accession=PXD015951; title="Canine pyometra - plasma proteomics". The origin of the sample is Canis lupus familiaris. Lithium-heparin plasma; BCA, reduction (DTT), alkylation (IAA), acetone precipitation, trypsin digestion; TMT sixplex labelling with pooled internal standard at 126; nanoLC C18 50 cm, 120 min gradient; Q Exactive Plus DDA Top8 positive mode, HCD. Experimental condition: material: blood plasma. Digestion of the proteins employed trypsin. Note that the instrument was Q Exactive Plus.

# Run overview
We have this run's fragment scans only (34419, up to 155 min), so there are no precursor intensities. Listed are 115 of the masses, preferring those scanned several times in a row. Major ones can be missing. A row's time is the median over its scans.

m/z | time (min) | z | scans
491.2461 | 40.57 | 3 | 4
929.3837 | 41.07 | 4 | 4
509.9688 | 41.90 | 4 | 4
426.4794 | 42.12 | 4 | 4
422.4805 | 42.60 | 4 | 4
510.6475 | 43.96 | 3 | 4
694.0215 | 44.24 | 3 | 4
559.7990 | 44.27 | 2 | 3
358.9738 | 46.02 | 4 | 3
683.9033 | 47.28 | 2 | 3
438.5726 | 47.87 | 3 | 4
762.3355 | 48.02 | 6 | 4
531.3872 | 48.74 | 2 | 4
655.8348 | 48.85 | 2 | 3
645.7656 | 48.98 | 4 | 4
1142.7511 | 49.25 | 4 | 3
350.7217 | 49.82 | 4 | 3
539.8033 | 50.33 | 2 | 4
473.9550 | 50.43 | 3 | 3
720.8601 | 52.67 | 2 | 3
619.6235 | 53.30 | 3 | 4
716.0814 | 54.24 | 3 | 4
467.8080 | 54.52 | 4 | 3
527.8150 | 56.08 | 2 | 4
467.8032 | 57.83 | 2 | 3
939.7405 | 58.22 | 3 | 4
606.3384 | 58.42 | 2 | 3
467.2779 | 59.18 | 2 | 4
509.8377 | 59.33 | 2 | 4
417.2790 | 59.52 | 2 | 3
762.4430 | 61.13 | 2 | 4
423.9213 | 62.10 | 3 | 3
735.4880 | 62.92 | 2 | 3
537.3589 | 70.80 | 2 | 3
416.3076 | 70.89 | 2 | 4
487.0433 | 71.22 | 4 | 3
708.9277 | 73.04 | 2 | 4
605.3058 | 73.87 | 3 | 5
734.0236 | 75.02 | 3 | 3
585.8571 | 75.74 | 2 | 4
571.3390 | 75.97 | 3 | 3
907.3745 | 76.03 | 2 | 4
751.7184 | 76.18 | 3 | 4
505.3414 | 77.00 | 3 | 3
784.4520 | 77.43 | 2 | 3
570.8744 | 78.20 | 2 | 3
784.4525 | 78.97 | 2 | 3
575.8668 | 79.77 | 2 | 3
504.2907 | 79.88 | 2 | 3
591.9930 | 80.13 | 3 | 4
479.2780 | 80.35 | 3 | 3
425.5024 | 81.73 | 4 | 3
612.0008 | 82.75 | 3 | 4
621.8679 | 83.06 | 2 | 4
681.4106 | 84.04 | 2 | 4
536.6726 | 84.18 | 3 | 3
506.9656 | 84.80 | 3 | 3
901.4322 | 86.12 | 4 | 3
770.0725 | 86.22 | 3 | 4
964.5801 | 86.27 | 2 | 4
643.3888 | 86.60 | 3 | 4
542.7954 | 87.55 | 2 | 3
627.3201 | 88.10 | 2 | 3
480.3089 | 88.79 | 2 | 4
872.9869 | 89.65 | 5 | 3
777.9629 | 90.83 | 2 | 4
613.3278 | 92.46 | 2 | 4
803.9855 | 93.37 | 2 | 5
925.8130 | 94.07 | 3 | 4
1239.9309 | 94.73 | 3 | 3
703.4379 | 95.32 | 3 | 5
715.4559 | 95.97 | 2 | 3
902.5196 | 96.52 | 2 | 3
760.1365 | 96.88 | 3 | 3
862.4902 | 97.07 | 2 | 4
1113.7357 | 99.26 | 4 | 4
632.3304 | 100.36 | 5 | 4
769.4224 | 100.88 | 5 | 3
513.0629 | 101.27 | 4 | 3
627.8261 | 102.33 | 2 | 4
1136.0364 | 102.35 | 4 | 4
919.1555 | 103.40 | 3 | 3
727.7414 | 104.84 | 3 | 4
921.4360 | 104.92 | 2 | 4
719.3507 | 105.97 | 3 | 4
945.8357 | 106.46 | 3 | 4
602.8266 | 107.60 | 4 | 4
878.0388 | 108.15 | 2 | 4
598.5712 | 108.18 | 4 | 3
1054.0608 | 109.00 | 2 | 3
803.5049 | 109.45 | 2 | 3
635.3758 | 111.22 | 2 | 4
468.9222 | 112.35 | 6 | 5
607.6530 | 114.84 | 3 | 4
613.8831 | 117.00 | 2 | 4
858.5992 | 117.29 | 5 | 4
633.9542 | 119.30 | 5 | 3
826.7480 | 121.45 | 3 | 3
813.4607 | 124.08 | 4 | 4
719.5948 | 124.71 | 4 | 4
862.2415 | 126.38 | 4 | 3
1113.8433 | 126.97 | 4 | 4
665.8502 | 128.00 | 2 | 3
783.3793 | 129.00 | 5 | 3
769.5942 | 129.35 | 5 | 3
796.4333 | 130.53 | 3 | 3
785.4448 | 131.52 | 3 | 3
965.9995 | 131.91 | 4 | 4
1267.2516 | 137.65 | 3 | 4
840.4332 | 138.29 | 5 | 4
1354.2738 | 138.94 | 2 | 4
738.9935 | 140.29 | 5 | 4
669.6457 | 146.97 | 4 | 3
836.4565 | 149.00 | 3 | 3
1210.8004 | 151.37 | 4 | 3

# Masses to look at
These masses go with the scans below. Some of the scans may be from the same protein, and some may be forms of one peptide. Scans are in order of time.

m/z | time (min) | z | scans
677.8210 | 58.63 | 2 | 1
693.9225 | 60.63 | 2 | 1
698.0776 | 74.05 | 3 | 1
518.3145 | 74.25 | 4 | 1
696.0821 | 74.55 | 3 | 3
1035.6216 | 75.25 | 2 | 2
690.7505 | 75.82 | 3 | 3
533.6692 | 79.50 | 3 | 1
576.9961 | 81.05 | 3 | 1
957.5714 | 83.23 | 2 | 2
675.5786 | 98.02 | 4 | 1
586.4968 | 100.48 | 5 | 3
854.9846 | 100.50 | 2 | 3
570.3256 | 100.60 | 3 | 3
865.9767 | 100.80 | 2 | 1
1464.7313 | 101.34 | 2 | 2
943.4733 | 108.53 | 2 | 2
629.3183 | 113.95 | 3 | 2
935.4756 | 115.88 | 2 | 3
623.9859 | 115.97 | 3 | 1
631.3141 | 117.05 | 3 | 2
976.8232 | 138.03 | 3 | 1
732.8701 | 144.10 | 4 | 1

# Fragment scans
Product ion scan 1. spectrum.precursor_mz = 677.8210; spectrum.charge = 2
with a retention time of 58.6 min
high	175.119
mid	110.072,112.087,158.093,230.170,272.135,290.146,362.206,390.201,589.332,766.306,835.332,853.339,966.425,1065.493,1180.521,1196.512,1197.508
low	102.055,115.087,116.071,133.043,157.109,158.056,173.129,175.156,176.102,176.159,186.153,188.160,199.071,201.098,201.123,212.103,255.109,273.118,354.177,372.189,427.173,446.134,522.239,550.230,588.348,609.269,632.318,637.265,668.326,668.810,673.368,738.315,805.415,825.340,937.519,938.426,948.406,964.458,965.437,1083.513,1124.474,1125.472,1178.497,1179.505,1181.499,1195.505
Identified fragments:
175.12 y_1
230.17 cleaved tag
853.34 b_5
290.15 y_2
766.31 b_4
966.43 b_6
158.09 y_1-NH3
272.14 y_2-H2O
390.20 b_1
362.21 a_1
1180.52 b_8
1065.49 b_7
112.09 R-NH3 immonium
835.33 b_5-H2O
589.33 y_5
738.32 a_4
550.23 b_2
938.43 a_6
668.81 prec-H2O²⁺
273.12 y_2-NH3
637.27 b_3
965.44 y_8
825.34 a_5
948.41 b_6-H2O
157.11 y_1-H2O
609.27 a_3
133.04 C(cam) immonium
522.24 a_2
372.19 y_3-NH3
201.12 int SL
173.13 int SL-CO
102.06 E immonium
Candidate: [TMT6plex]-C[Carbamidomethyl]C[Carbamidomethyl]SESLVN[Deamidated]R
Probability: 99%

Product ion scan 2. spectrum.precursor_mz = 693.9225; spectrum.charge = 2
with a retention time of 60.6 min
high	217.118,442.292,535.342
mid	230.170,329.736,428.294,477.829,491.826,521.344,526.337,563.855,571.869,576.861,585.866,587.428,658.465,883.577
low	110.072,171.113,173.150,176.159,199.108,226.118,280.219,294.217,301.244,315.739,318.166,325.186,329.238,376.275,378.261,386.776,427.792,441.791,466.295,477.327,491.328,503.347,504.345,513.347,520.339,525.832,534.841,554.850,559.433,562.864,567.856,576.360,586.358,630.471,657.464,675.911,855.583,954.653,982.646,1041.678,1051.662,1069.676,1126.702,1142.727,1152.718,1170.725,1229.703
Identified fragments:
217.12 y_2
442.29 b_4²⁺
535.34 b_6²⁺
491.83 b_5²⁺
230.17 cleaved tag
585.87 b_7²⁺
526.34 b_6-H2O²⁺
576.86 b_7-H2O²⁺
587.43 b_1
658.47 b_2
883.58 b_4
199.11 y_2-H2O
1069.68 b_6
1170.73 b_7
318.17 y_3
226.12 int PQ
982.65 b_5
954.65 a_5
1142.73 a_7
630.47 a_2
559.43 a_1
855.58 a_4
325.19 int PQV
1152.72 b_7-H2O
1051.66 b_6-H2O
1041.68 a_6
Candidate: [TMT6plex]-K[TMT6plex]APQVSTPT
Probability: 99%

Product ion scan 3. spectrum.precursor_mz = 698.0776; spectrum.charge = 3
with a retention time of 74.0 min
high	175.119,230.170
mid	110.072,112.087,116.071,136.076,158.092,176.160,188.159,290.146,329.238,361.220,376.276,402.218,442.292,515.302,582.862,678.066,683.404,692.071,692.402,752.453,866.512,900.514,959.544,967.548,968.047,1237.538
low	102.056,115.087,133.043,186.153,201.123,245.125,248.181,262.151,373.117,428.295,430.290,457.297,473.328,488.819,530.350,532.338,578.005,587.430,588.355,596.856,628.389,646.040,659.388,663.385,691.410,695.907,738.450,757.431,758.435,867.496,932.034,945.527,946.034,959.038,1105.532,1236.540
Identified fragments: -
Candidate: no confident match

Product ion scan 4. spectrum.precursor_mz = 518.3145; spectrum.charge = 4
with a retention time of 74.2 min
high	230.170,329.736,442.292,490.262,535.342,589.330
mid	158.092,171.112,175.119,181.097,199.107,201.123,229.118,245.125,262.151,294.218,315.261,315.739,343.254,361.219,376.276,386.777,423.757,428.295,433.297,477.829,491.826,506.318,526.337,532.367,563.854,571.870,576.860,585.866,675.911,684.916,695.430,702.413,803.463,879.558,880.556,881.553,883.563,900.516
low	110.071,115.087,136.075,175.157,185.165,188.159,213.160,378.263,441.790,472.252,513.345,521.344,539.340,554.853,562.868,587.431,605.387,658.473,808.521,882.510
Relative to scan 2, the neutral mass is about 683.40 Da heavier. Recurring here: scan 2's b_1, b_4²⁺, b_5²⁺, b_6²⁺ and b_7²⁺. Shifted by that mass: that scan's y_2 to 900.52 (y_8 here).
Identified fragments:
442.29 b_4²⁺
230.17 cleaved tag
490.26 y_4
535.34 b_6²⁺
589.33 y_5
329.74 b_2²⁺
491.83 b_5²⁺
585.87 b_7²⁺
526.34 b_6-H2O²⁺
361.22 y_3
175.12 y_1
576.86 b_7-H2O²⁺
702.41 y_6
245.13 y_2-NH3
675.91 b_9-H2O²⁺
171.11 int TP-CO
201.12 int VE-CO
684.92 b_9²⁺
229.12 int VE
158.09 y_1-NH3
262.15 y_2
181.10 int TP-H2O
900.52 y_8
803.46 y_7
199.11 int TP
294.22 b_1²⁺
185.17 int LV-CO
587.43 b_1
472.25 y_4-H2O
378.26 b_3²⁺
882.51 y_8-H2O
213.16 int LV
Candidate: [TMT6plex]-K[TMT6plex]APQVSTPTLVEVSR
Probability: 99%

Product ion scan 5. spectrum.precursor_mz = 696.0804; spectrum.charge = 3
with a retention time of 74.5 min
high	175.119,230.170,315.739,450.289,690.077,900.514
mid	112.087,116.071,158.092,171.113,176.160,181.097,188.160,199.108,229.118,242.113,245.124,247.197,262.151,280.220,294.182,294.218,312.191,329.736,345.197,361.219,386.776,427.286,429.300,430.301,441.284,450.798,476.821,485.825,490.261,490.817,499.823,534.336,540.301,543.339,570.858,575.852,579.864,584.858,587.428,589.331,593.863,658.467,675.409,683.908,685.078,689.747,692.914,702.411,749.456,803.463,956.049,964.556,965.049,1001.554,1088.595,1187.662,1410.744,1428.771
Relative to scan 4, the neutral mass is about 15.99 Da heavier. Shared peaks include scan 4's y_1, y_2, y_3, y_4, y_5, y_6, y_7 and y_8. Moved by the same mass, divided by the ion's charge: that scan's b_4²⁺ to 450.29, b_5²⁺ to 499.82, b_6²⁺ to 543.34, b_7²⁺ to 593.86, b_9²⁺ to 692.91.
Identified fragments:
900.51 y_8
230.17 cleaved tag
690.08 prec-H2O³⁺
450.29 b_4²⁺
175.12 y_1
361.22 y_3
329.74 b_2²⁺
543.34 b_6²⁺
1088.60 y_10
584.86 b_7-H2O²⁺
593.86 b_7²⁺
534.34 b_6-H2O²⁺
294.22 b_1²⁺
441.28 b_4-H2O²⁺
587.43 b_1
683.91 b_9-H2O²⁺
499.82 b_5²⁺
199.11 int TP
589.33 y_5
181.10 int TP-H2O
803.46 y_7
692.91 b_9²⁺
702.41 y_6
658.47 b_2
112.09 R-NH3 immonium
245.12 y_2-NH3
490.82 b_5-H2O²⁺
490.26 y_4
294.18 int PTL-H2O
1001.55 y_9
312.19 int PTL
158.09 y_1-NH3
171.11 int TP-CO
1187.66 y_11
229.12 int VE
749.46 b_10²⁺
540.30 int PTLVE
242.11 int P[Oxidation]Q
262.15 y_2
1428.77 y_13
Candidate: [TMT6plex]-K[TMT6plex]AP[Oxidation]QVSTPTLVEVSR
Probability: 75%

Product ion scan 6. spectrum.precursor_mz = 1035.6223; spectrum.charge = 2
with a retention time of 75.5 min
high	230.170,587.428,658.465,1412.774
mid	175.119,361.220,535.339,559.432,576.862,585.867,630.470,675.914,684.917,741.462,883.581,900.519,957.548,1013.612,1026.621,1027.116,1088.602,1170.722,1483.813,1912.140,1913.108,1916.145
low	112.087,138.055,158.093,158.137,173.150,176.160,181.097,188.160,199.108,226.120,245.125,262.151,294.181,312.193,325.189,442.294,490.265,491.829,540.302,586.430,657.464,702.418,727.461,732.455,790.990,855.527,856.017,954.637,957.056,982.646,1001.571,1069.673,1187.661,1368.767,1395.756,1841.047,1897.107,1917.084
The same neutral mass as scan 4, at another charge. The peaks in common include that scan's b_7²⁺, b_9²⁺, y_1, y_2, y_3, y_4, y_6 and y_8.
Identified fragments:
230.17 cleaved tag
587.43 b_1
1412.77 y_13
658.47 b_2
175.12 y_1
1483.81 y_14
361.22 y_3
559.43 a_1
1027.12 prec-NH3²⁺
630.47 a_2
900.52 y_8
585.87 b_7²⁺
684.92 b_9²⁺
883.58 b_4
1170.72 b_7
1026.62 prec-H2O²⁺
576.86 b_7-H2O²⁺
1088.60 y_10
675.91 b_9-H2O²⁺
741.46 b_10²⁺
245.13 y_2-NH3
732.46 b_10-H2O²⁺
982.65 b_5
158.09 y_1-NH3
1187.66 y_11
226.12 int PQ
702.42 y_6
262.15 y_2
1069.67 b_6
490.27 y_4
325.19 int PQV
1001.57 y_9
540.30 int PTLVE
312.19 int PTL
294.18 int PTL-H2O
181.10 int TP-H2O
1395.76 y_13-NH3
199.11 int TP
790.99 b_11²⁺
855.53 b_12²⁺
112.09 R-NH3 immonium
Candidate: [TMT6plex]-K[TMT6plex]APQVSTPTLVEVSR
Probability: 99%

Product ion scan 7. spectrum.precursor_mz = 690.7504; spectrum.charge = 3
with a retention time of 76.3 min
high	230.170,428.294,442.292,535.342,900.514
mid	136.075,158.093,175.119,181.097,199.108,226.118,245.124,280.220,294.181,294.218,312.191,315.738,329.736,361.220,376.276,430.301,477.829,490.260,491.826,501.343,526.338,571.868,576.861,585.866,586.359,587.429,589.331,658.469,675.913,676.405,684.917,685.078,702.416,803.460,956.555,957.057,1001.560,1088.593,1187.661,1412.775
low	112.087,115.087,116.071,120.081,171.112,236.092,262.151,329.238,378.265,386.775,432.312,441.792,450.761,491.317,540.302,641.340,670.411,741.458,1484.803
Same neutral mass as scan 4, at another charge, but 2 min later. Shared peaks include that scan's y_1, y_2, y_3, y_4, y_5, y_6, y_7 and y_8.
Identified fragments:
442.29 b_4²⁺
900.51 y_8
230.17 cleaved tag
535.34 b_6²⁺
491.83 b_5²⁺
175.12 y_1
1088.59 y_10
329.74 b_2²⁺
585.87 b_7²⁺
294.22 b_1²⁺
361.22 y_3
684.92 b_9²⁺
587.43 b_1
1412.78 y_13
576.86 b_7-H2O²⁺
685.08 prec-NH3³⁺
526.34 b_6-H2O²⁺
1187.66 y_11
226.12 int PQ
676.41 b_9-NH3²⁺
803.46 y_7
199.11 int TP
702.42 y_6
490.26 y_4
181.10 int TP-H2O
245.12 y_2-NH3
589.33 y_5
1001.56 y_9
294.18 int PTL-H2O
312.19 int PTL
675.91 b_9-H2O²⁺
658.47 b_2
158.09 y_1-NH3
171.11 int TP-CO
741.46 b_10²⁺
450.76 y_8²⁺
112.09 R-NH3 immonium
378.27 b_3²⁺
262.15 y_2
540.30 int PTLVE
Candidate: [TMT6plex]-K[TMT6plex]APQVSTPTLVEVSR
Probability: 99%

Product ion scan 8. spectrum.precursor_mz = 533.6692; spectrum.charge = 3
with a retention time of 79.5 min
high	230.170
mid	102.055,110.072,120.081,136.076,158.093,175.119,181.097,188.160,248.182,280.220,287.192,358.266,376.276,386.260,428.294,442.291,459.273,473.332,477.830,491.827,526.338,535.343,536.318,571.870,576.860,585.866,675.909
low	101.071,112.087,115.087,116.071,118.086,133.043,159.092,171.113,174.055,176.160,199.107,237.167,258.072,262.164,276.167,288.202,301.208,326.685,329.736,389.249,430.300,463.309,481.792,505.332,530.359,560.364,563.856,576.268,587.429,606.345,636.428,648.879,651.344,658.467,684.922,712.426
Relative to scan 2, the neutral mass is about 212.16 Da heavier. Shared peaks include that scan's b_1, b_2, b_4²⁺, b_5²⁺, b_6²⁺ and b_7²⁺.
Identified fragments:
230.17 cleaved tag
442.29 b_4²⁺
535.34 b_6²⁺
585.87 b_7²⁺
491.83 b_5²⁺
576.86 b_7-H2O²⁺
526.34 b_6-H2O²⁺
675.91 b_9-H2O²⁺
118.09 y_1
329.74 b_2²⁺
101.07 Q immonium
587.43 b_1
684.92 b_9²⁺
658.47 b_2
Candidate: [TMT6plex]-K[TMT6plex]APQVSTPTLV
Probability: 99%

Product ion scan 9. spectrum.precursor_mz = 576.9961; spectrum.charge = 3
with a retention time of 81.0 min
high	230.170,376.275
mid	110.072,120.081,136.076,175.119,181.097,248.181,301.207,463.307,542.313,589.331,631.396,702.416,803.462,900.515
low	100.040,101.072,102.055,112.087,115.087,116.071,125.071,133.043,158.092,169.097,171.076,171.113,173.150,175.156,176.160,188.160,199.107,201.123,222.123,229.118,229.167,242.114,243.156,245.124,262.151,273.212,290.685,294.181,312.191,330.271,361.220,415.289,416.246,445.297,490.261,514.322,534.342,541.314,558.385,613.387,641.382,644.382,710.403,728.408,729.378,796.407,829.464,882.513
Compared with scan 4, this peptide measures about 341.26 Da lighter. Recurring here: that scan's y_1, y_2, y_3, y_4, y_5, y_6, y_7 and y_8.
Identified fragments:
230.17 cleaved tag
542.31 b_3
301.21 b_1
900.52 y_8
175.12 y_1
589.33 y_5
803.46 y_7
702.42 y_6
490.26 y_4
273.21 a_1
641.38 b_4
710.40 b_5-H2O
361.22 y_3
102.06 E immonium
158.09 y_1-NH3
728.41 b_5
613.39 a_4
112.09 R-NH3 immonium
245.12 y_2-NH3
101.07 Q immonium
294.18 int PTL-H2O
514.32 a_3
829.46 b_6
882.51 y_8-H2O
262.15 y_2
312.19 int PTL
Candidate: [TMT6plex]-AP[Oxidation]QVSTPTLVEVSR
Probability: 75%

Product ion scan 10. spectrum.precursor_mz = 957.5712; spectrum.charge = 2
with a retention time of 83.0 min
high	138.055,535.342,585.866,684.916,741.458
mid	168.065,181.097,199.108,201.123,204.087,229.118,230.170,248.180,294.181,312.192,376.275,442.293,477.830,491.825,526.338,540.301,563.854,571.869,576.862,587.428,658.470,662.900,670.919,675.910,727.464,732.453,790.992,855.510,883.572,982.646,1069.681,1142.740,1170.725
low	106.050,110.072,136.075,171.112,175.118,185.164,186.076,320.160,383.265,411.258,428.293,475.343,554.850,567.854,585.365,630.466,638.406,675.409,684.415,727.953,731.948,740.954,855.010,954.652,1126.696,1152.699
Compared with scan 4, this peptide measures about 156.10 Da lighter. The peaks in common include scan 4's b_1, b_7²⁺ and b_9²⁺. Shifted by that mass: scan 4's y_2 to 106.05 (y_1 here).
Identified fragments:
585.87 b_7²⁺
684.92 b_9²⁺
741.46 b_10²⁺
230.17 cleaved tag
675.91 b_9-H2O²⁺
576.86 b_7-H2O²⁺
855.51 b_12²⁺
790.99 b_11²⁺
1170.73 b_7
587.43 b_1
732.45 b_10-H2O²⁺
658.47 b_2
982.65 b_5
181.10 int TP-H2O
199.11 int TP
294.18 int PTL-H2O
1069.68 b_6
312.19 int PTL
229.12 int VE
540.30 int PTLVE
201.12 int VE-CO
883.57 b_4
411.26 int PTLV
171.11 int TP-CO
954.65 a_5
106.05 y_1
630.47 a_2
Candidate: [TMT6plex]-K[TMT6plex]APQVSTPTLVEVS
Probability: 99%

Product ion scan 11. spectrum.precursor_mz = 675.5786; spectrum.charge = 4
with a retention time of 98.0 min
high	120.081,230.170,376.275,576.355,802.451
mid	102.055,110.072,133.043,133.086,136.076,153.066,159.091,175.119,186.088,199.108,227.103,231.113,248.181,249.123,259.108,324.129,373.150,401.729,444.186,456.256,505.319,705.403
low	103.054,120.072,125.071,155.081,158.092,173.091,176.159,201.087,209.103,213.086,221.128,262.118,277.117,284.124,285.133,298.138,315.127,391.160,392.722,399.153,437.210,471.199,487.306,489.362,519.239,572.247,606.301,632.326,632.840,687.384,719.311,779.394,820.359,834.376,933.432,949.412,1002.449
Identified fragments:
120.08 F immonium
376.28 y_1
802.45 y_5
576.36 y_3
230.17 cleaved tag
249.12 a_2
373.15 b_3-H2O
199.11 int PE-CO
227.10 int PE
401.73 y_5²⁺
705.40 y_4
505.32 y_2
110.07 H immonium
259.11 b_2-H2O
102.06 a_1
444.19 b_4-H2O
186.09 int NA
133.04 C(cam) immonium
324.13 int HAD
298.14 int PEA
158.09 int NA-CO
687.38 y_4-H2O
277.12 b_2
392.72 y_5-H2O²⁺
173.09 int AE-CO
262.12 int FN
201.09 int AE
471.20 int FHAD
391.16 b_3
209.10 int HA
437.21 int HADL
315.13 int NAE
285.13 int FH
487.31 y_2-H2O
Candidate: EFNAETFTFHADLC[Carbamidomethyl]TLPEAEK[TMT6plex]
Probability: 90%

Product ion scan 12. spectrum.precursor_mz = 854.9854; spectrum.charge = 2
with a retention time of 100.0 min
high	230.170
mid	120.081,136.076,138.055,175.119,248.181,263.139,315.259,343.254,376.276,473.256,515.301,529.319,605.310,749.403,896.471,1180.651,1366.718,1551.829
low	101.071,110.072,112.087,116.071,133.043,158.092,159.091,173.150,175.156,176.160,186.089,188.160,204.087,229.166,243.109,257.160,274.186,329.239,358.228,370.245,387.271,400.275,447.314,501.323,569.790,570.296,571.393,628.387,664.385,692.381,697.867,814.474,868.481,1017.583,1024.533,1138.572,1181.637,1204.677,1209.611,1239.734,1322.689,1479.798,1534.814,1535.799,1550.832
Identified fragments:
230.17 cleaved tag
175.12 y_1
120.08 F immonium
136.08 Y immonium
529.32 b_3
749.40 b_5
343.25 b_1
315.26 a_1
1366.72 y_12
896.47 b_6
1180.65 y_10
400.28 b_2
1209.61 b_9
101.07 Q immonium
692.38 b_4
1024.53 b_7
501.32 a_3
158.09 y_1-NH3
1138.57 b_8
1017.58 y_9
257.16 y_2-NH3
243.11 int QN
387.27 y_3
370.25 y_3-NH3
274.19 y_2
664.39 a_4
1322.69 b_10
112.09 R-NH3 immonium
571.39 y_5
868.48 a_6
186.09 int NA
Candidate: [TMT6plex]-LGEYGFQNALLVR
Probability: 80%
Close rivals: [TMT6plex]-LGEYGFQNALIVR (prob. 20%)
I/L variants: identical fragment masses.

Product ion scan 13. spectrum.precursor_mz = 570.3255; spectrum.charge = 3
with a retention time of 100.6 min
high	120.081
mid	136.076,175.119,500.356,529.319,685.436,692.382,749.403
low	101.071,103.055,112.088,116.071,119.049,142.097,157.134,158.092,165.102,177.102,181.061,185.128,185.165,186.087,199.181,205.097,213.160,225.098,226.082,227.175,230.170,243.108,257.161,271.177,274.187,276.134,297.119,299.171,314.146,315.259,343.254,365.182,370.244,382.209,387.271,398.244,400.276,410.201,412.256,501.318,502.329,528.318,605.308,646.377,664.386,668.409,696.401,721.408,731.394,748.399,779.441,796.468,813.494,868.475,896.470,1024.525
Identified fragments:
120.08 F immonium
749.40 b_5
529.32 b_3
136.08 Y immonium
175.12 y_1
685.44 y_6
692.38 b_4
500.36 y_4
387.27 y_3
230.17 cleaved tag
813.49 y_7
501.32 a_3
177.10 int GF-CO
796.47 y_7-NH3
101.07 Q immonium
868.48 a_6
400.28 b_2
664.39 a_4
274.19 y_2
343.25 b_1
158.09 y_1-NH3
299.17 int NAL
896.47 b_6
257.16 y_2-NH3
315.26 a_1
185.17 int LV-CO
186.09 int NA
668.41 y_6-NH3
370.24 y_3-NH3
721.41 a_5
243.11 int QN
213.16 int LV
185.13 int AL
227.18 int LL
314.15 int QNA
276.13 int FQ
199.18 int LL-CO
205.10 int GF
112.09 R-NH3 immonium
1024.53 b_7
157.13 int AL-CO
731.39 b_5-H2O
412.26 int NALL
Candidate: [TMT6plex]-LGEYGFQNALLVR
Probability: 80%
Close rivals: [TMT6plex]-LGEYGFQNALIVR (prob. 20%)
I/L variants: identical fragment masses.

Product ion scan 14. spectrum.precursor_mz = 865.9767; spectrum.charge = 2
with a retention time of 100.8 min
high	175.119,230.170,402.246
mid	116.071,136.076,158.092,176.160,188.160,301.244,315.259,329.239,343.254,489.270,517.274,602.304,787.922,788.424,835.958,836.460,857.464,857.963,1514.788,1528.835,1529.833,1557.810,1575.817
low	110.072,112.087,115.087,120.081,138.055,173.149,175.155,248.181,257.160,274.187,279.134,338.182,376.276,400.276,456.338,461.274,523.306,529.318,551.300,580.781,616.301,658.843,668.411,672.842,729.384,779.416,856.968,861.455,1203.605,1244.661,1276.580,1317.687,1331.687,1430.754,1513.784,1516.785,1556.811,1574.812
Identified fragments:
230.17 cleaved tag
175.12 y_1
857.96 prec-NH3²⁺ M+1
857.46 prec-NH3²⁺
343.25 b_1
315.26 a_1
136.08 Y immonium
158.09 y_1-NH3
551.30 b_3
112.09 R-NH3 immonium
523.31 a_3
274.19 y_2
257.16 y_2-NH3
668.41 y_6-NH3
120.08 F immonium
400.28 b_2
856.97 prec-H2O²⁺
Candidate: [TMT6plex]-LGEYGFQNALLVR + a sodium ion in place of a proton (+21.982 Da) (site open)
Probability: 20%
Close rivals: [TMT6plex]-LGEYGFQNALIVR, carrying a sodium ion in place of a proton (+21.982 Da) at an undetermined site (prob. 20%)
I/L variants: identical fragment masses.

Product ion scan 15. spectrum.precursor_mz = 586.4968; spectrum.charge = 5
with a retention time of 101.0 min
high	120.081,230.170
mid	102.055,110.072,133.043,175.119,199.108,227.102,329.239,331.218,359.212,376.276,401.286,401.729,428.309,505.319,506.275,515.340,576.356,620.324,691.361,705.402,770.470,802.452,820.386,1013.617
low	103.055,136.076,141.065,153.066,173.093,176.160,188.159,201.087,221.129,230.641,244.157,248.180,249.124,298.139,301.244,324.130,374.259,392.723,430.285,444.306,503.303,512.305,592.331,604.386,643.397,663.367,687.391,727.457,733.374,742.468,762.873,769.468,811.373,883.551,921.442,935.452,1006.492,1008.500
Against scan 11, this peptide measures about 229.16 Da heavier. Recurring here: scan 11's y_1, y_2, y_3, y_4, y_5 and y_5²⁺. Moved by the same mass: that scan's b_2 to 506.28, b_3 to 620.32.
Identified fragments:
120.08 F immonium
230.17 cleaved tag
376.28 y_1
505.32 y_2
576.36 y_3
620.32 b_3
802.45 y_5
110.07 H immonium
227.10 int PE
199.11 int PE-CO
820.39 b_12²⁺
359.21 b_1
401.73 y_5²⁺
691.36 b_4
506.28 b_2
705.40 y_4
102.06 E immonium
331.22 a_1
133.04 C(cam) immonium
221.13 int TF-CO
687.39 y_4-H2O
811.37 b_12-H2O²⁺
324.13 int HAD
592.33 a_3
663.37 a_4
298.14 int PEA
762.87 b_11²⁺
392.72 y_5-H2O²⁺
249.12 int TF
173.09 int AE-CO
244.16 y_2-H2O²⁺
201.09 int AE
921.44 b_6
Candidate: [TMT6plex]-EFNAETFTFHADLC[Carbamidomethyl]TLPEAEK[TMT6plex]
Probability: 99%

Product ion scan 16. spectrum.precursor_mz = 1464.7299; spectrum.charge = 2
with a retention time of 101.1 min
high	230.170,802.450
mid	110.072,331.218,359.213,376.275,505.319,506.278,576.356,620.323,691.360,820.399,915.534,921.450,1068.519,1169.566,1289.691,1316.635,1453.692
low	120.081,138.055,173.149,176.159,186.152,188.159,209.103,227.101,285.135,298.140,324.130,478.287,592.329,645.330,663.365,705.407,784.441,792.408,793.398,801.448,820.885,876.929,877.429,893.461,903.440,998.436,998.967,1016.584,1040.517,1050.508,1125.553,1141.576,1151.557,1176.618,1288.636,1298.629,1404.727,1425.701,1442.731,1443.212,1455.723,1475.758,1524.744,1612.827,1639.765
Same neutral mass as scan 15, at another charge and at about the same time. Shared peaks include scan 15's b_3, b_4, b_6, y_1, y_2, y_3, y_4 and y_5.
Identified fragments:
802.45 y_5
230.17 cleaved tag
376.28 y_1
820.40 b_5
359.21 b_1
620.32 b_3
576.36 y_3
921.45 b_6
110.07 H immonium
691.36 b_4
1169.57 b_8
1068.52 b_7
505.32 y_2
1289.69 y_9
331.22 a_1
1316.64 b_9
915.53 y_6
506.28 b_2
1453.69 b_10
1475.76 y_11
1016.58 y_7
1176.62 y_8
1151.56 b_8-H2O
1639.77 b_12
663.37 a_4
792.41 a_5
1404.73 y_10
1298.63 b_9-H2O
877.43 b_13²⁺ M+1
1612.83 y_12
1455.72 prec-H2O²⁺
324.13 int HAD
903.44 b_6-H2O
478.29 a_2
120.08 F immonium
1050.51 b_7-H2O
1040.52 a_7
285.14 int FH
893.46 a_6
592.33 a_3
209.10 int HA
1425.70 a_10
784.44 y_5-H2O
1288.64 a_9
1524.74 b_11
876.93 b_13²⁺
705.41 y_4
1141.58 a_8
227.10 int PE
298.14 int PEA
Candidate: [TMT6plex]-EFNAETFTFHADLC[Carbamidomethyl]TLPEAEK[TMT6plex]
Probability: 99%

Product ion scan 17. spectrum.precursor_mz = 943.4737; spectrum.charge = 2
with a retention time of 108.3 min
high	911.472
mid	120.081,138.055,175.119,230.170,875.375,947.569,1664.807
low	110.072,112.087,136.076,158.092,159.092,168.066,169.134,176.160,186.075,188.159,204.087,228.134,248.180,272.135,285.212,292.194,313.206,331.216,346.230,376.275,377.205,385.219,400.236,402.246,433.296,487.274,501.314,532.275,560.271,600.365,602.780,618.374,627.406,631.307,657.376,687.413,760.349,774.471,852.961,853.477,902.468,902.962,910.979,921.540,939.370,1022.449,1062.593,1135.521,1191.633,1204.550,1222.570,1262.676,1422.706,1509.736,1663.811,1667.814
Identified fragments:
911.47 prec-CH4SO²⁺
230.17 cleaved tag
120.08 F immonium
947.57 y_8
875.38 b_6-CH4SO
175.12 y_1
272.14 y_2-NH3
1509.74 y_13
1022.45 b_7-CH4SO
1422.71 y_12
112.09 R-NH3 immonium
1062.59 y_9
939.37 b_6
760.35 b_5-CH4SO
1262.68 y_11
560.27 b_3-CH4SO
687.41 y_6
158.09 y_1-NH3
377.21 b_1
402.25 y_3
631.31 b_4-CH4SO
1191.63 y_10
1135.52 b_8-CH4SO
400.24 b_2-CH4SO
385.22 y_3-NH3
501.31 y_4
Candidate: [TMT6plex]-M[Oxidation]SC[Carbamidomethyl]AEDFLSVVLNR
Probability: 99%

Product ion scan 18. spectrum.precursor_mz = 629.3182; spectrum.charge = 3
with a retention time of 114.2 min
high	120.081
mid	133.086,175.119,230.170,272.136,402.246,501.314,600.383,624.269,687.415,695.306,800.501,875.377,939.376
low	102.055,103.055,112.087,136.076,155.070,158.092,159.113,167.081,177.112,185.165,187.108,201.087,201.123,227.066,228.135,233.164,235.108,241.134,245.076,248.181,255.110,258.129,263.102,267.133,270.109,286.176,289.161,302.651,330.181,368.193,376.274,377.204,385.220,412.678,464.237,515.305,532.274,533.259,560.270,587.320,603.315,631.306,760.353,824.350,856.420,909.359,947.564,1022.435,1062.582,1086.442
Same neutral mass as scan 17, at another charge, but 6 min later. Recurring here: that scan's b_1, b_6, y_1, y_3, y_4, y_6 and y_8.
Identified fragments:
120.08 F immonium
687.42 y_6
939.38 b_6
875.38 b_6-CH4SO
501.31 y_4
175.12 y_1
230.17 cleaved tag
600.38 y_5
272.14 y_2-NH3
800.50 y_7
402.25 y_3
695.31 b_4
624.27 b_3
102.06 E immonium
187.11 int SV
159.11 int SV-CO
1086.44 b_7
235.11 int DF-CO
289.16 y_2
286.18 int SVV
385.22 y_3-NH3
824.35 b_5
377.20 b_1
201.12 int LS
112.09 R-NH3 immonium
760.35 b_5-CH4SO
227.07 int ED-H2O
560.27 b_3-CH4SO
245.08 int ED
201.09 int AE
947.56 y_8
158.09 y_1-NH3
263.10 int DF
587.32 y_10-H2O²⁺
631.31 b_4-CH4SO
464.24 b_2
228.14 int LN
Candidate: [TMT6plex]-M[Oxidation]SC[Carbamidomethyl]AEDFLSVVLNR
Probability: 99%

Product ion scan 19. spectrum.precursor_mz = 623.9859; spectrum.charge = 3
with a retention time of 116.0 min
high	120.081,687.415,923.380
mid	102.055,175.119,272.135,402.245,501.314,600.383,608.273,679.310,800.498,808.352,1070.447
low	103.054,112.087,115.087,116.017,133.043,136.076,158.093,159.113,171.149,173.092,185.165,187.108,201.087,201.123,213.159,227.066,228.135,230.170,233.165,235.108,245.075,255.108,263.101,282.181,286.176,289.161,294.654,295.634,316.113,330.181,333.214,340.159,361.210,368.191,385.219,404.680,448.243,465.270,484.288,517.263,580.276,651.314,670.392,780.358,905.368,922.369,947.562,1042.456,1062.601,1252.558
Relative to scan 18, this peptide measures about 16.00 Da lighter. Shared peaks include scan 18's y_1, y_2, y_3, y_4, y_5, y_6, y_7 and y_8. Shifted by that mass: scan 18's b_1 to 361.21, b_2 to 448.24, b_3 to 608.27, b_4 to 679.31, b_5 to 808.35.
Identified fragments:
120.08 F immonium
923.38 b_6
687.42 y_6
501.31 y_4
608.27 b_3
679.31 b_4
175.12 y_1
600.38 y_5
402.25 y_3
800.50 y_7
272.14 y_2-NH3
1070.45 b_7
102.06 E immonium
808.35 b_5
230.17 cleaved tag
187.11 int SV
235.11 int DF-CO
289.16 y_2
361.21 b_1
448.24 b_2
159.11 int SV-CO
286.18 int SVV
385.22 y_3-NH3
227.07 int ED-H2O
201.09 int AE
651.31 a_4
580.28 a_3
245.08 int ED
158.09 y_1-NH3
1252.56 b_9-H2O
316.11 int AED
905.37 b_6-H2O
780.36 a_5
1062.60 y_9
263.10 int DF
947.56 y_8
333.21 a_1
1042.46 a_7
185.17 int VL-CO
133.04 C(cam) immonium
228.14 int LN
201.12 int LS
484.29 y_4-NH3
213.16 int VL
670.39 y_6-NH3
112.09 R-NH3 immonium
173.09 int AE-CO
Candidate: [TMT6plex]-MSC[Carbamidomethyl]AEDFLSVVLNR
Probability: 99%

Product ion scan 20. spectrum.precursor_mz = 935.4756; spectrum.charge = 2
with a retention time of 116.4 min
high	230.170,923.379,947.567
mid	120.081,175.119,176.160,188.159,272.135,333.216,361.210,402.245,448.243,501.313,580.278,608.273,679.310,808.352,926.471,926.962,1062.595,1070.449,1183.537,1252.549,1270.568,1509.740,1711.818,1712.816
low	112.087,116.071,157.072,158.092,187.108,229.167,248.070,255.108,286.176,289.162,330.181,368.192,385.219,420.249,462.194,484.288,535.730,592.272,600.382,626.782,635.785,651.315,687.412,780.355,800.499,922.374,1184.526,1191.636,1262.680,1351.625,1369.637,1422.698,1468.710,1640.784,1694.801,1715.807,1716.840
The same neutral mass as scan 19, in a different charge state and at about the same time. Recurring here: scan 19's y_2, y_3, y_4, y_5, y_6, y_7, y_8 and y_9.
Identified fragments:
230.17 cleaved tag
923.38 b_6
947.57 y_8
175.12 y_1
361.21 b_1
120.08 F immonium
333.22 a_1
1070.45 b_7
1509.74 y_13
272.14 y_2-NH3
608.27 b_3
448.24 b_2
926.96 prec-NH3²⁺
808.35 b_5
1252.55 b_9-H2O
679.31 b_4
1062.60 y_9
926.47 prec-H2O²⁺
580.28 a_3
501.31 y_4
1183.54 b_8
1270.57 b_9
402.25 y_3
158.09 y_1-NH3
687.41 y_6
1262.68 y_11
289.16 y_2
385.22 y_3-NH3
1191.64 y_10
112.09 R-NH3 immonium
1422.70 y_12
1468.71 b_11
600.38 y_5
800.50 y_7
420.25 a_2
1369.64 b_10
651.32 a_4
1351.63 b_10-H2O
484.29 y_4-NH3
780.36 a_5
248.07 int SC[Carbamidomethyl]
187.11 int SV
286.18 int SVV
Candidate: [TMT6plex]-MSC[Carbamidomethyl]AEDFLSVVLNR
Probability: 99%

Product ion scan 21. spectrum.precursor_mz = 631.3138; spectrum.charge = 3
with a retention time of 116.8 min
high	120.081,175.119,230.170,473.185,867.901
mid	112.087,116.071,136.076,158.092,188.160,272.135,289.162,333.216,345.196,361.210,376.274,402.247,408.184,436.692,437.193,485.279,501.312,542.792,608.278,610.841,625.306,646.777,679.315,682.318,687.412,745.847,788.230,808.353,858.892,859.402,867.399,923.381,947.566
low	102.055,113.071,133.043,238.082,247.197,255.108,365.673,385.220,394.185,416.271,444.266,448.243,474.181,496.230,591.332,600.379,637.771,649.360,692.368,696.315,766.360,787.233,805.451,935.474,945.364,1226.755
Compared with scan 20, this peptide measures about 21.98 Da heavier. Recurring here: that scan's b_5, y_1, y_2, y_3, y_4, y_5, y_6 and y_8. Moved by the same mass: scan 20's b_6 to 945.36.
Identified fragments:
175.12 y_1
120.08 F immonium
230.17 cleaved tag
112.09 R-NH3 immonium
947.57 y_8
272.14 y_2-NH3
542.79 y_9²⁺
158.09 y_1-NH3
361.21 b_1
687.41 y_6
501.31 y_4
608.28 b_3
625.31 prec-H2O³⁺
679.32 b_4
333.22 a_1
808.35 b_5
402.25 y_3
289.16 y_2
102.06 E immonium
385.22 y_3-NH3
448.24 b_2
766.36 y_13²⁺
600.38 y_5
945.36 b_6
133.04 C(cam) immonium
Candidate: [TMT6plex]-MSC[Carbamidomethyl]AEDFLSVVLNR, carrying a sodium ion in place of a proton (+21.982 Da) at an undetermined site
Probability: 90%

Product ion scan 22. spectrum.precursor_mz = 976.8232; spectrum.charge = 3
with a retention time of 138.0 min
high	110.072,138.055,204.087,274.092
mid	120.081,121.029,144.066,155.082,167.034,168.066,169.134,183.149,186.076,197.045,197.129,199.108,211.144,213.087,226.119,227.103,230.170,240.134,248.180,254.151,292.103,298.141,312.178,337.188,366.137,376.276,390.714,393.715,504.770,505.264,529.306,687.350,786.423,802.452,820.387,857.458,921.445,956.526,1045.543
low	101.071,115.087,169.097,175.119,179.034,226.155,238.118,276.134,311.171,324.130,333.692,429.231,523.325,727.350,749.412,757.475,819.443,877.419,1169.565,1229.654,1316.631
The same neutral mass as scan 15, at another charge, but 37 min later. Shared peaks include that scan's b_6, b_12²⁺, y_1 and y_5.
Identified fragments:
110.07 H immonium
802.45 y_5
120.08 F immonium
230.17 cleaved tag
820.39 b_12²⁺
376.28 y_1
921.45 b_6
1169.57 b_8
1316.63 b_9
727.35 b_10²⁺
Candidate: [TMT6plex]-EFNAETFTFHADLC[Carbamidomethyl]TLPEAEK[TMT6plex]
Probability: 90%

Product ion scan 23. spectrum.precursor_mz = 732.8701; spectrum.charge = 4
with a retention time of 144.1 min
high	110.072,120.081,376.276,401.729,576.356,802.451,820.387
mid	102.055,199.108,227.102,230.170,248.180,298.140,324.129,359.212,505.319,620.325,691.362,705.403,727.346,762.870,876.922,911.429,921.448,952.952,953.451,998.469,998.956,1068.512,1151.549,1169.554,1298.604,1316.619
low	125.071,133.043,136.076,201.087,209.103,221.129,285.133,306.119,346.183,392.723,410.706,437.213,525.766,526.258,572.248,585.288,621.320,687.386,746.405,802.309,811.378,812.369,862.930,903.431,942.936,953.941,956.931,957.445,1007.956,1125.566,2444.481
Same neutral mass as scan 22, in a different charge state, but 6 min later. Recurring here: that scan's b_6, b_8, b_9, b_10²⁺, b_12²⁺, y_1 and y_5.
Identified fragments:
802.45 y_5
820.39 b_12²⁺
110.07 H immonium
576.36 y_3
401.73 y_5²⁺
376.28 y_1
120.08 F immonium
227.10 int PE
230.17 cleaved tag
199.11 int PE-CO
705.40 y_4
505.32 y_2
998.96 b_15-NH3²⁺
876.92 b_13²⁺
727.35 b_10²⁺
324.13 int HAD
998.47 b_15-H2O²⁺
691.36 b_4
620.33 b_3
1169.55 b_8
762.87 b_11²⁺
102.06 E immonium
921.45 b_6
359.21 b_1
1068.51 b_7
1316.62 b_9
1298.60 b_9-H2O
298.14 int PEA
1151.55 b_8-H2O
392.72 y_5-H2O²⁺
437.21 int HADL
687.39 y_4-H2O
285.13 int FH
209.10 int HA
903.43 b_6-H2O
133.04 C(cam) immonium
811.38 b_12-H2O²⁺
201.09 int AE
956.93 b_14²⁺
Candidate: [TMT6plex]-EFNAETFTFHADLC[Carbamidomethyl]TLPEAEK[TMT6plex]
Probability: 99%

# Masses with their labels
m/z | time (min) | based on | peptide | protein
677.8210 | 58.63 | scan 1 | [TMT6plex]-C[Carbamidomethyl]C[Carbamidomethyl]SESLVN[Deamidated]R | ALB
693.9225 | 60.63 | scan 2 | [TMT6plex]-K[TMT6plex]APQVSTPT | ALB
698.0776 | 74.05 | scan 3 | unknown | -
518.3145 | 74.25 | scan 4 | [TMT6plex]-K[TMT6plex]APQVSTPTLVEVSR | ALB
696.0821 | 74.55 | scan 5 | [TMT6plex]-K[TMT6plex]AP[Oxidation]QVSTPTLVEVSR (uncertain) | ALB, if the peptide is right
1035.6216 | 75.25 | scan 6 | [TMT6plex]-K[TMT6plex]APQVSTPTLVEVSR | ALB
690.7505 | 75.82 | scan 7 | [TMT6plex]-K[TMT6plex]APQVSTPTLVEVSR | ALB
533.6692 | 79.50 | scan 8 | [TMT6plex]-K[TMT6plex]APQVSTPTLV | ALB
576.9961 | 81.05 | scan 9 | [TMT6plex]-AP[Oxidation]QVSTPTLVEVSR (uncertain) | ALB, if the peptide is right
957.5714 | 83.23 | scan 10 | [TMT6plex]-K[TMT6plex]APQVSTPTLVEVS | ALB
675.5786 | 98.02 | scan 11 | EFNAETFTFHADLC[Carbamidomethyl]TLPEAEK[TMT6plex] | ALB
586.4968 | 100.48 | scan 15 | [TMT6plex]-EFNAETFTFHADLC[Carbamidomethyl]TLPEAEK[TMT6plex] | ALB
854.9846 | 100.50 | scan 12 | [TMT6plex]-LGEYGFQNALLVR (I or L uncertain) | ALB
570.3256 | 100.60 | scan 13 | [TMT6plex]-LGEYGFQNALLVR (I or L uncertain) | ALB
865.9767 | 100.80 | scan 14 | [TMT6plex]-LGEYGFQNALLVR with a sodium ion in place of a proton (+21.982 Da) (unlocalised) (only a guess) | ALB, if the peptide is right
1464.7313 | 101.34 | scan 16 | [TMT6plex]-EFNAETFTFHADLC[Carbamidomethyl]TLPEAEK[TMT6plex] | ALB
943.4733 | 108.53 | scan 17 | [TMT6plex]-M[Oxidation]SC[Carbamidomethyl]AEDFLSVVLNR | ALB
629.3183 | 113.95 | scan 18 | [TMT6plex]-M[Oxidation]SC[Carbamidomethyl]AEDFLSVVLNR | ALB
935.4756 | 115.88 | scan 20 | [TMT6plex]-MSC[Carbamidomethyl]AEDFLSVVLNR | ALB
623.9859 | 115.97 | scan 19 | [TMT6plex]-MSC[Carbamidomethyl]AEDFLSVVLNR | ALB
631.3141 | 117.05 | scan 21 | [TMT6plex]-MSC[Carbamidomethyl]AEDFLSVVLNR, carrying a sodium ion in place of a proton (+21.982 Da) at an undetermined site | ALB
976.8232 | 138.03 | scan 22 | [TMT6plex]-EFNAETFTFHADLC[Carbamidomethyl]TLPEAEK[TMT6plex] | ALB
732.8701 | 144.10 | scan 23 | [TMT6plex]-EFNAETFTFHADLC[Carbamidomethyl]TLPEAEK[TMT6plex] | ALB

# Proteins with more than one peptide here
- Scans 1, 2, 4, 6, 7, 8, 10, 11, 12, 13, 15, 16, 17, 18, 19, 20, 21, 22 and 23: 8 peptides of Albumin (ALB, P49822). These scans cover residues 422-434, 438-452, 470-483, 500-508 and 525-545 of its 608 residues. Scans 5, 9 and 14 may belong here too.